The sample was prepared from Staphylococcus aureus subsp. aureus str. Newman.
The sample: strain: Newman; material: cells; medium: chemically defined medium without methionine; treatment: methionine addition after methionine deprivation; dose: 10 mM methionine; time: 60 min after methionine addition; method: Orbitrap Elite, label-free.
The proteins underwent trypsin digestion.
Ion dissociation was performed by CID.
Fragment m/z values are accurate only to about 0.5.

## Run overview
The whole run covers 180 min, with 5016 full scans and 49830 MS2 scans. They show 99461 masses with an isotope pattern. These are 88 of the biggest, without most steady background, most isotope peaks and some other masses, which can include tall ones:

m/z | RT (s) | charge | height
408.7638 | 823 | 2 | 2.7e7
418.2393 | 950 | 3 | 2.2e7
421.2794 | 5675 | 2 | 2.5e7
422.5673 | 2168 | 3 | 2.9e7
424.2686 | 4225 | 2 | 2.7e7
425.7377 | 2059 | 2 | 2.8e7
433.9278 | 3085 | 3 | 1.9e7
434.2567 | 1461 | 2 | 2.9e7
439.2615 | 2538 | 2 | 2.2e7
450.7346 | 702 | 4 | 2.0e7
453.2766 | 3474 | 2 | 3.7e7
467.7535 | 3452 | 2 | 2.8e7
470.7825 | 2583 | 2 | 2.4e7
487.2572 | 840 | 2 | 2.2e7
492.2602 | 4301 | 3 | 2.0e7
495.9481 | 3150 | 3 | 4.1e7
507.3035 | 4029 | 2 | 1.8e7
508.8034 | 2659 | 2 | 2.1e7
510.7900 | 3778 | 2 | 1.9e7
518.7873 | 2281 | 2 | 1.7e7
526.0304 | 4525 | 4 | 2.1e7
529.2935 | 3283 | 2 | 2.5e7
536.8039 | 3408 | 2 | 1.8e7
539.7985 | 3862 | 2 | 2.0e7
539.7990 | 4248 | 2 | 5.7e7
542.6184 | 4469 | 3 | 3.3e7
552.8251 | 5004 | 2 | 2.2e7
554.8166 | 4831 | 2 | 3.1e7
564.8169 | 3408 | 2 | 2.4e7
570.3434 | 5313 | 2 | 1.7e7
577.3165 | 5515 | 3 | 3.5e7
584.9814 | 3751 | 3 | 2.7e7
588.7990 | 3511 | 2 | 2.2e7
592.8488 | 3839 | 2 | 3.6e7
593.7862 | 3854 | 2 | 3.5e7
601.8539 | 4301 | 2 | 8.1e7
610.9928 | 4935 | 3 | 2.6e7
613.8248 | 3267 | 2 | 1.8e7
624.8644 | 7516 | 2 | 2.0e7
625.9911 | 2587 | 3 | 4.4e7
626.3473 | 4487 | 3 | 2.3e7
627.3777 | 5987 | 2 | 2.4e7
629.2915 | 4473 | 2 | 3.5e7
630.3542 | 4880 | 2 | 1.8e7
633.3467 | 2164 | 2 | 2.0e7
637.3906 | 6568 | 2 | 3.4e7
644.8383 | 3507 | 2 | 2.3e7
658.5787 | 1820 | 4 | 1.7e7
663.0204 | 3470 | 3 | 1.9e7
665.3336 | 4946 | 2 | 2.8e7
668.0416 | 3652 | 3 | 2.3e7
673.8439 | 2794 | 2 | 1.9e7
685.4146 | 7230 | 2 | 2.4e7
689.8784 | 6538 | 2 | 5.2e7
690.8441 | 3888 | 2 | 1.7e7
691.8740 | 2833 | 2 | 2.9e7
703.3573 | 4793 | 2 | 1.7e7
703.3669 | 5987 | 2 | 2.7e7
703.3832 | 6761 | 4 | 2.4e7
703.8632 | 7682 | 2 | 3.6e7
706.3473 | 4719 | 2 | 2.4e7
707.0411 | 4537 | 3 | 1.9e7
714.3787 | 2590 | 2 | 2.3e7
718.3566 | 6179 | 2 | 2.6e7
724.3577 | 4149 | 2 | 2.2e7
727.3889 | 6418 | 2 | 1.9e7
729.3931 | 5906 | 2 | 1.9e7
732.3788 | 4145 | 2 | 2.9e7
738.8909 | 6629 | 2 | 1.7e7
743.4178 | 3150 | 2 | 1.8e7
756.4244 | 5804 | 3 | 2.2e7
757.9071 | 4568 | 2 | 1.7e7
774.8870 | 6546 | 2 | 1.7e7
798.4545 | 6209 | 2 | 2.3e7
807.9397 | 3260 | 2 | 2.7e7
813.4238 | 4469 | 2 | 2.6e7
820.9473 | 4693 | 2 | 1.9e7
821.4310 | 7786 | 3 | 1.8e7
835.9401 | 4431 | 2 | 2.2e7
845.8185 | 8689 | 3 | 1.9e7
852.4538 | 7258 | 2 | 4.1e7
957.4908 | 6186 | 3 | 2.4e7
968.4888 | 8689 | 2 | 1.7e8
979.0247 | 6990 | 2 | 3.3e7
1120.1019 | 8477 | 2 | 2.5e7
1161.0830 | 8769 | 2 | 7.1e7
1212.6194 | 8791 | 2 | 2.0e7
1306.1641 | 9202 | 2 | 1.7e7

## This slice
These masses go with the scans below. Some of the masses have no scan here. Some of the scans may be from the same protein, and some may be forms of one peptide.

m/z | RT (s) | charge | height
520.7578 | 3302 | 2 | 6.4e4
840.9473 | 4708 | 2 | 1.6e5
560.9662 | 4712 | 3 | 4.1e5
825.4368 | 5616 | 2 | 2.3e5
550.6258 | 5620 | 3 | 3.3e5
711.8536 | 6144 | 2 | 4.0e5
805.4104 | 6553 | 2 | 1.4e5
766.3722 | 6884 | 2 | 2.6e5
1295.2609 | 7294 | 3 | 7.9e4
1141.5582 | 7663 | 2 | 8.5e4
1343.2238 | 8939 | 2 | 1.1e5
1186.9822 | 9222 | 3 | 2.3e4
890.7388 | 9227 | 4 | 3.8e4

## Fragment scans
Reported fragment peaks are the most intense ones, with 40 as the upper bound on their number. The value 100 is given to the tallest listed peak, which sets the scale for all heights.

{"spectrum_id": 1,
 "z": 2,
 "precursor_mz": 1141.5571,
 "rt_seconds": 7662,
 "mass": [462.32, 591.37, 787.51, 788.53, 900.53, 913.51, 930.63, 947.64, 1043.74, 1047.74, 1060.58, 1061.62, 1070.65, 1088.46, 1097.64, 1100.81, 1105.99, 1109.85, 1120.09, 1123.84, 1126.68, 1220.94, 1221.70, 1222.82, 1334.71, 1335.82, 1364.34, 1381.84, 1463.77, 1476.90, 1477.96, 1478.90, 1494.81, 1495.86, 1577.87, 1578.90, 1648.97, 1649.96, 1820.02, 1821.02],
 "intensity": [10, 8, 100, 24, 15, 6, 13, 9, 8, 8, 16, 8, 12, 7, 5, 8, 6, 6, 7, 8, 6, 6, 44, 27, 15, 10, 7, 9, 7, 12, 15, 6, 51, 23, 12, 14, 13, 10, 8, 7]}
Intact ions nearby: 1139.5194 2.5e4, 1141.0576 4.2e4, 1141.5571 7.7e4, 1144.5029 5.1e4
Annotated peaks:
462.32 → y3 +WEK
591.37 → y4 +E
787.51 → y6 +PV
900.53 → y7 +I
1047.74 → y8 +M(+15.99)
1221.70 → y10 +SS
1334.71 → y11 +I
1463.77 → y12 +E
1577.87 → y13 +N
1648.97 → y14 +A
947.64 → b8
1060.58 → b9 +I
1381.84 → b12 +SSM(+15.99)
1494.81 → b13 +I
1820.02 → b16 +PVE
930.63 → b8-NH3
1043.74 → b9-NH3
1476.90 → b13-H2O
1477.96 → b13-NH3
788.53 → y6 13C
1061.62 → b9 13C
1222.82 → y10 13C
1335.82 → y11 13C
1478.90 → b13-NH3 13C
1495.86 → b13 13C
1578.90 → y13 13C
1649.96 → y14 13C
1821.02 → b16 13C
Suggested sequence: IYNEIANEISSM(+15.99)IPVEWEK at M+1 (prob. 90%); or LYNEIANEISSM(+15.99)IPVEWEK at M+1 (prob. 5%)
The I/L forms fit the peaks equally well.

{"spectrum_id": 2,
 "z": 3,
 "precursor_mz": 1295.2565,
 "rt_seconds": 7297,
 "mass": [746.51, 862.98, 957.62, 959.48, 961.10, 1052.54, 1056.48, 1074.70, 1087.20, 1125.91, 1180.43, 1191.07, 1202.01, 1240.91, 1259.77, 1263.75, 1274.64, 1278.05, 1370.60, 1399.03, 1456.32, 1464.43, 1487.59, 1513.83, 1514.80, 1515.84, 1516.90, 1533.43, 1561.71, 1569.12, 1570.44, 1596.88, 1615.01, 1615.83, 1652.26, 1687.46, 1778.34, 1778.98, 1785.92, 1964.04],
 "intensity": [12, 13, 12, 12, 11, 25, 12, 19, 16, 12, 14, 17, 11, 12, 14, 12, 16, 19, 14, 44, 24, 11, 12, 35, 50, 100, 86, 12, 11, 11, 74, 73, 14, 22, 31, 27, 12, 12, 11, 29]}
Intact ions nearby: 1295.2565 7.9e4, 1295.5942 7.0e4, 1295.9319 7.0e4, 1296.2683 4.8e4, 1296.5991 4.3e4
Annotated peaks:
1240.91 → y10
1596.88 → y14
862.98 → y15++ +K
1399.03 → y25++
1456.32 → y26++ +D
1513.83 → y27++ +D
1570.44 → y28++ +I
1652.26 → y29++ +Y
1687.46 → y30++ +A
1259.77 → b12
1487.59 → b14 +EV
1125.91 → y19++ or y9
1370.60 → b13-H2O or y24++
Suggested sequence: VYTM(+15.99)AYIDDGGGEVFFNYTKPGSDDLNYYTNIPK (prob. 90%)

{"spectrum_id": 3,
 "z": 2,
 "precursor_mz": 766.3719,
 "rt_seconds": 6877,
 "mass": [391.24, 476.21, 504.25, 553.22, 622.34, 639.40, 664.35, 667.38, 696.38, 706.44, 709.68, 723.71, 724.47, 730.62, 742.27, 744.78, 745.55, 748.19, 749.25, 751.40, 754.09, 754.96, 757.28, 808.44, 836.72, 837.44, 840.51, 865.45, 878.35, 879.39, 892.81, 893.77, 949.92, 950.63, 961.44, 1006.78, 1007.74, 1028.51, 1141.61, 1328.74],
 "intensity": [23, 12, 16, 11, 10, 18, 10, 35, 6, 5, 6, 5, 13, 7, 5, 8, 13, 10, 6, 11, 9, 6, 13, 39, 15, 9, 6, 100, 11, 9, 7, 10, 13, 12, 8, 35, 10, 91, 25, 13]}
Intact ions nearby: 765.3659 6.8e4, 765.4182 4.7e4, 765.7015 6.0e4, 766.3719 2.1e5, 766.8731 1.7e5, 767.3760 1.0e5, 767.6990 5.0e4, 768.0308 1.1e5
Annotated peaks:
553.22 → y4
808.44 → y7 +PGT
865.45 → y8 +G
1028.51 → y9 +Y
1141.61 → y10 +L
664.35 → y11++ +W
391.24 → b3 +FGW
504.25 → b4 +L
667.38 → b5 +Y
724.47 → b6 +G
878.35 → b8 +PG
1328.74 → b11 +TWY
706.44 → b6-H2O
961.44 → b9-H2O
476.21 → a4
639.40 → a5
696.38 → a6
757.28 → precursor-H2O++
Suggested sequence: FGWLYGPGTWYGK (prob. 99%)

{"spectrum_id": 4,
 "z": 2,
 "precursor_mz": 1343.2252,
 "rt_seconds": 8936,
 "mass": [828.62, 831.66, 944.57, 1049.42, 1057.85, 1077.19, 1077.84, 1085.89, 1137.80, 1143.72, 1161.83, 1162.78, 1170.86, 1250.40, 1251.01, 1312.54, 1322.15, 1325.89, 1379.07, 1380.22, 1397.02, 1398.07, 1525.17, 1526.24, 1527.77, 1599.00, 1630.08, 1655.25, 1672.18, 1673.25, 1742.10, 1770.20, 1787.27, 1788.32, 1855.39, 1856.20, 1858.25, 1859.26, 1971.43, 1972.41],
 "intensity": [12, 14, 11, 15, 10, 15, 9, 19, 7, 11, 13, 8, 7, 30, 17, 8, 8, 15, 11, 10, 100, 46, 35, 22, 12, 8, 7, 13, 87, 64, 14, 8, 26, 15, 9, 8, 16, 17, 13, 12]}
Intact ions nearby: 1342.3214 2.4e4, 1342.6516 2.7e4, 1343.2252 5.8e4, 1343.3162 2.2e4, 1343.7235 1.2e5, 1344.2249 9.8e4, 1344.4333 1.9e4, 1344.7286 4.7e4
Annotated peaks:
831.66 → y7
1057.85 → y9 +II
1170.86 → y10 +I
1397.02 → y12 +PE
1525.17 → y13 +K
1672.18 → y14 +F
1787.27 → y15 +D
1858.25 → y16 +A
1971.43 → y17 +L
1085.89 → y19++ +QA
1250.40 → y22++ +TID
828.62 → b8
1161.83 → b11 +ADF
1742.10 → b16
1049.42 → b19++ +INQ
1379.07 → y12-H2O
1770.20 → y15-NH3
1143.72 → b11-H2O
1162.78 → b11 13C
1380.22 → y12-H2O 13C
1398.07 → y12 13C
1526.24 → y13 13C
1673.25 → y14 13C
1788.32 → y15 13C
1859.26 → y16 13C
1972.41 → y17 13C
Suggested sequence: ADTIDQALADFKPEIIINQITDLK (prob. 99%)

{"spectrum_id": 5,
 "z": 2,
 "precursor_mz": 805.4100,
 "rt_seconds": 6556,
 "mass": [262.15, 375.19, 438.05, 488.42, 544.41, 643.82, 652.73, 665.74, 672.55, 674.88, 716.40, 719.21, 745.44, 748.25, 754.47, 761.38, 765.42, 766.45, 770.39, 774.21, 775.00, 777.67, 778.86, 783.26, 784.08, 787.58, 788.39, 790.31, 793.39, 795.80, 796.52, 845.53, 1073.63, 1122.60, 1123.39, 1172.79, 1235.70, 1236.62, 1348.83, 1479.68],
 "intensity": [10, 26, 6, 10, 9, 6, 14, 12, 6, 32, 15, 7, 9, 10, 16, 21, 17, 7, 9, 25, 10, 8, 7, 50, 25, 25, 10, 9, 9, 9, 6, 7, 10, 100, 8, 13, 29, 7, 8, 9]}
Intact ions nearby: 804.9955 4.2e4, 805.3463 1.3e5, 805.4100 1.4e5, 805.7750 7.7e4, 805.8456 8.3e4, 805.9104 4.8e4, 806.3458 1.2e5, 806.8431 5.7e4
Annotated peaks:
1122.60 → y9
1235.70 → y10 +L
1348.83 → y11 +I
674.88 → y11++
262.15 → b2 +(+57.02)-FG
375.19 → b3 +I
488.42 → b4 +L
777.67 → y6-H2O
787.58 → a7
796.52 → precursor-H2O++
Suggested sequence: (+57.02)-FGILPETEYEINK (prob. 40%); or something unlisted (prob. 60%)

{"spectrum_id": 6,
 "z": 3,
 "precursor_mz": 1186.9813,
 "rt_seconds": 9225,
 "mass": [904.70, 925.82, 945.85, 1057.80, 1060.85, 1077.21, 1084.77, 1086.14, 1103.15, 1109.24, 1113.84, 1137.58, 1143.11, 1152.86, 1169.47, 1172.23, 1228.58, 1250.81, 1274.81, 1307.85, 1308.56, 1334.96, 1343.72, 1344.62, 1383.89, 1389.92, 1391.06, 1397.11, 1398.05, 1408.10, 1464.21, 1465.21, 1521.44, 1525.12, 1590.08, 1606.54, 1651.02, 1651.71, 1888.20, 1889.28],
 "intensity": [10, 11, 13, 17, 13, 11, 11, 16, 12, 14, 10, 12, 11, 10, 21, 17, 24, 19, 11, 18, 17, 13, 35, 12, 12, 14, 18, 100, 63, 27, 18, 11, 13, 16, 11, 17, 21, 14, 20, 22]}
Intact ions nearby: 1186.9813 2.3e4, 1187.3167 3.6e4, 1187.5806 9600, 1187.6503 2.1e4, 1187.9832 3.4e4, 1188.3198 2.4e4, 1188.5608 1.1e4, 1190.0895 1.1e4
Against scan 4, this peptide measures about 873.49 Da heavier. Recurring here: scan 4's y9, y12 and y13.
Annotated peaks:
1057.80 → y9
1397.11 → y12 +PEI
1525.12 → y13 +K
1307.85 → y23++
1343.72 → y24++ +A
1464.21 → y26++ +LK
1606.54 → y29++ +GDI
1109.24 → y30+++ +I
945.85 → b9
1060.85 → b10 +D
1274.81 → b12 +TI
1389.92 → b13 +D
1888.20 → b18
1308.56 → b24++
1152.86 → y10-H2O
1398.05 → y12 13C
1889.28 → b18 13C
Suggested sequence: AYIGDILKADTIDQALADFKPEIIINQITDLK (prob. 90%)

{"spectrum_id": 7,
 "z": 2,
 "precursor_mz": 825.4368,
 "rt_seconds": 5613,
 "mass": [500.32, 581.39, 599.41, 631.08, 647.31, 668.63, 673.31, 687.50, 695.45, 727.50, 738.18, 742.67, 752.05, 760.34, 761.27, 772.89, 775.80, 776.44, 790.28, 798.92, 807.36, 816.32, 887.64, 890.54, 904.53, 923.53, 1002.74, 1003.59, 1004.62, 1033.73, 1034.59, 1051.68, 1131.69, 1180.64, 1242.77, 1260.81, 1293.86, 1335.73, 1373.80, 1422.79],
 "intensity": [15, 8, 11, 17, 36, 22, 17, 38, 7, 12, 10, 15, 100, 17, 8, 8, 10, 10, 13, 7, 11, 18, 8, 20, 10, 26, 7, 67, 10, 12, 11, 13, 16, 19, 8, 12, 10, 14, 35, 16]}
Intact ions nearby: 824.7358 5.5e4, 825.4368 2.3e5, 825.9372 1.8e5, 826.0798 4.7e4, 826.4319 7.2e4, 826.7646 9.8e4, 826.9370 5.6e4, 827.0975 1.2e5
Annotated peaks:
647.31 → y5
760.34 → y6 +I
923.53 → y7 +Y
1051.68 → y8 +Q
1180.64 → y9 +E
1293.86 → y10 +I
1422.79 → y11 +E
599.41 → b5
727.50 → b6 +Q
890.54 → b7 +Y
1003.59 → b8 +I
1131.69 → b9 +K
1260.81 → b10 +E
631.08 → b10++
1373.80 → b11 +L
687.50 → b11++
752.05 → b12++ +E
581.39 → b5-H2O
1242.77 → b10-H2O
816.32 → precursor-H2O++
761.27 → y6 13C
1004.62 → b8 13C
Suggested sequence: VKEIEQYIKELEE (prob. 99%)

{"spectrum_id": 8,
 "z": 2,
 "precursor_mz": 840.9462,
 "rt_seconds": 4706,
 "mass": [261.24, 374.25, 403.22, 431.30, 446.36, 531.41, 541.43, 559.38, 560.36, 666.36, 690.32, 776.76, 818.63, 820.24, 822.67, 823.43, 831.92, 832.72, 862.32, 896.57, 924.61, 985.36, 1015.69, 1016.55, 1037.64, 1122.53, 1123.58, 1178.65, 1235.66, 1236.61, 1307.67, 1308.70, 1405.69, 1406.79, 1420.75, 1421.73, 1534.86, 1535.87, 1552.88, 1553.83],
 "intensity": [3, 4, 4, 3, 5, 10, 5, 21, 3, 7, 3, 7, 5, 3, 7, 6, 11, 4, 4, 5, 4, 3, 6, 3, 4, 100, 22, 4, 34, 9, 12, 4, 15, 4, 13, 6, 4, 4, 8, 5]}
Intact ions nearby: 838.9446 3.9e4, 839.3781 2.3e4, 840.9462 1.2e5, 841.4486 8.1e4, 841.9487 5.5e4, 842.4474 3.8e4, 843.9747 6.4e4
Annotated peaks:
261.24 → y2 +NK
374.25 → y3 +I
666.36 → y5 +YE
896.57 → y7 +TE
1122.53 → y9 +PE
1235.66 → y10 +L
1405.69 → y12 +GI
1552.88 → y13 +F
446.36 → b4
559.38 → b5 +L
1015.69 → b9
1178.65 → b10 +Y
1307.67 → b11 +E
1420.75 → b12 +I
1535.87 → y13-NH3
541.43 → b5-H2O
531.41 → a5
831.92 → precursor-H2O++
560.36 → b5 13C
1016.55 → b9 13C
1123.58 → y9 13C
1236.61 → y10 13C
1308.70 → b11 13C
1406.79 → y12 13C
1421.73 → b12 13C
1553.83 → y13 13C
Suggested sequence: KFGILPETEYEINK (prob. 99%)

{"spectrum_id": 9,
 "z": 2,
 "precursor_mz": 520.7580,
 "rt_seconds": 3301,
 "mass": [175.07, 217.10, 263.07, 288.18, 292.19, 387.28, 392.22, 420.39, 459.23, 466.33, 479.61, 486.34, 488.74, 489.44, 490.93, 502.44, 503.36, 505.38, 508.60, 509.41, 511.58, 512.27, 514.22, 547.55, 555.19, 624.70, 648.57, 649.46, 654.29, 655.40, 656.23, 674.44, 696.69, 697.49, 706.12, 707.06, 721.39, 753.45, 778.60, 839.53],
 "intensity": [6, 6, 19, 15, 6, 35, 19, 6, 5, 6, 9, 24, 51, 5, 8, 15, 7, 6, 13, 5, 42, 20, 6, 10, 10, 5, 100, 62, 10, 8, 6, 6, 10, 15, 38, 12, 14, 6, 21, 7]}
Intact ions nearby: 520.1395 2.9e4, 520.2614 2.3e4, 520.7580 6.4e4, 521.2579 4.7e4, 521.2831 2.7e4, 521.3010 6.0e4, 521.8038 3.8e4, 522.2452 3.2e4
Annotated peaks:
175.07 → y1 +R
288.18 → y2 +L
387.28 → y3 +V
486.34 → y4 +V
649.46 → y5 +Y
778.60 → y6 +E
263.07 → b2 +M(+15.99)D
392.22 → b3 +E
555.19 → b4 +Y
654.29 → b5 +V
753.45 → b6 +V
511.58 → precursor-H2O++
Suggested sequence: M(+15.99)DEYVVLR (prob. 99%)

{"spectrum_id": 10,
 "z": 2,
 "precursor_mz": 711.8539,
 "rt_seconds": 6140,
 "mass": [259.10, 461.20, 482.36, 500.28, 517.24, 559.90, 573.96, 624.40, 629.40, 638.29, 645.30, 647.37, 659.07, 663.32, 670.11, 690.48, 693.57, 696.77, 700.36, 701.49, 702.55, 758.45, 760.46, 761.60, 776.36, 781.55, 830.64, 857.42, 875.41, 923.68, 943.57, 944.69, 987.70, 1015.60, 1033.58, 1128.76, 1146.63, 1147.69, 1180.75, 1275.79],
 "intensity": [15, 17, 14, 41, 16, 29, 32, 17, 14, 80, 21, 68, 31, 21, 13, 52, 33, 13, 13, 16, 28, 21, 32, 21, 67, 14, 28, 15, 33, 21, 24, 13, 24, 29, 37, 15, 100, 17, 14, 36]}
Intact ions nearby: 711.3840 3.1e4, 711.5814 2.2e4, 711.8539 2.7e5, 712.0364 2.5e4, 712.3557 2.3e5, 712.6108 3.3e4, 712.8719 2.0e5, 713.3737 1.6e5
Compared with scan 7, this peptide measures about 227.17 Da lighter. The peaks in common include scan 7's y5, y6, y7 and y9. Shifted by that mass: scan 7's b6 to 500.28 (b4 here), b7 to 663.32 (b5 here), b8 to 776.36 (b6 here), b10 to 1033.58 (b8 here), b11 to 1146.63 (b9 here).
Annotated peaks:
647.37 → y5
760.46 → y6 +I
923.68 → y7 +Y
1180.75 → y9 +EQ
500.28 → b4
663.32 → b5 +Y
776.36 → b6 +I
1033.58 → b8 +KE
1146.63 → b9 +L
573.96 → b9++
1275.79 → b10 +E
259.10 → y2-H2O
629.40 → y5-H2O
482.36 → b4-H2O
645.30 → b5-H2O
758.45 → b6-H2O
1015.60 → b8-H2O
517.24 → b8++ or y8-H2O++
638.29 → b10++ or y10-H2O++
1147.69 → b9 13C
Suggested sequence: EIEQYIKELEE (prob. 99%)

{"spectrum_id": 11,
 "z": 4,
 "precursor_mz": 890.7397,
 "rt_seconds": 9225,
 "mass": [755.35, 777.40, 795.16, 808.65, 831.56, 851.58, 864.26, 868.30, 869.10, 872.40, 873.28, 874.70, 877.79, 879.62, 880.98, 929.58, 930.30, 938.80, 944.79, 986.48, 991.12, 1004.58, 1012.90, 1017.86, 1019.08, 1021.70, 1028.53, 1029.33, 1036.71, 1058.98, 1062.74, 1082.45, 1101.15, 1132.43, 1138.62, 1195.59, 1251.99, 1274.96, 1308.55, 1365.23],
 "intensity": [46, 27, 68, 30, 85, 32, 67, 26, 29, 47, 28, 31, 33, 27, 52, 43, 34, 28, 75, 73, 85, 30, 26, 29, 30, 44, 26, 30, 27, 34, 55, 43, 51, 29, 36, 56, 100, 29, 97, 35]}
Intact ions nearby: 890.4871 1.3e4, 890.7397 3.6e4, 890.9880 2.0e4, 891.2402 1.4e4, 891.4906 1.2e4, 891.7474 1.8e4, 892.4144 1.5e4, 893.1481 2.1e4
Annotated peaks:
831.56 → y7
929.58 → y16++
986.48 → y17++ +L
1021.70 → y18++ +A
872.40 → y23+++
938.80 → y25+++ +KA
874.70 → b8
1274.96 → b12
795.16 → b15++ +DQA
851.58 → b16++ +L
1082.45 → b20++
1195.59 → b22++ +PE
1251.99 → b23++ +I
1308.55 → b24++ +I
1365.23 → b25++ +I
991.12 → b27+++ +NQ
1062.74 → b29+++ +IT
1138.62 → b31+++ +DL
1012.90 → y18-H2O++
944.79 → y8 or b18++
Suggested sequence: AYIGDILKADTIDQALADFKPEIIINQITDLK at M+1 (prob. 98%)

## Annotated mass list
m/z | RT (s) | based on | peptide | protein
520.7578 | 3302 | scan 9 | M(+15.99)DEYVVLR | NAD dependent epimerase/dehydratase family protein (A0A0H3KIN8)
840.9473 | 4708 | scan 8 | KFGILPETEYEINK | Uncharacterized protein (A0A0H3K5X4)
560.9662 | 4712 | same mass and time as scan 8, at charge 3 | KFGILPETEYEINK | Uncharacterized protein (A0A0H3K5X4)
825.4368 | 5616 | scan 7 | VKEIEQYIKELEE | Uncharacterized protein (A0A0H3K5X4)
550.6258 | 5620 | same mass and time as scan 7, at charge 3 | VKEIEQYIKELEE | Uncharacterized protein (A0A0H3K5X4)
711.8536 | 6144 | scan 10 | EIEQYIKELEE | Uncharacterized protein (A0A0H3K5X4)
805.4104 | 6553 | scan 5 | (+57.02)-FGILPETEYEINK (only a guess) | Uncharacterized protein (A0A0H3K5X4), if the peptide is right
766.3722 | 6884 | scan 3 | FGWLYGPGTWYGK | NAD dependent epimerase/dehydratase family protein (A0A0H3KIN8)
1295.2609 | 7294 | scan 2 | VYTM(+15.99)AYIDDGGGEVFFNYTKPGSDDLNYYTNIPK | Uncharacterized protein (A0A0H3K5X4)
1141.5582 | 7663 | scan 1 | IYNEIANEISSM(+15.99)IPVEWEK at M+1 | Uncharacterized protein (A0A0H3K5X4)
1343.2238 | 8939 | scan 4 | ADTIDQALADFKPEIIINQITDLK | NAD dependent epimerase/dehydratase family protein (A0A0H3KIN8)
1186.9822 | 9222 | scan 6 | AYIGDILKADTIDQALADFKPEIIINQITDLK | NAD dependent epimerase/dehydratase family protein (A0A0H3KIN8)
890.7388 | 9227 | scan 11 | AYIGDILKADTIDQALADFKPEIIINQITDLK at M+1 | NAD dependent epimerase/dehydratase family protein (A0A0H3KIN8)

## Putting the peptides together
- Scans 1, 2, 7, 8 and 10: 5 peptides of Uncharacterized protein (NWMN_0229, A0A0H3K5X4). These scans cover residues 10-62 and 137-163 of its 163 residues. Scan 5 may belong here too.
- Scans 3, 4, 6, 9 and 11: 4 peptides of NAD dependent epimerase/dehydratase family protein (NWMN_2341, A0A0H3KIN8). These scans cover residues 48-79 and 156-176 of its 283 residues.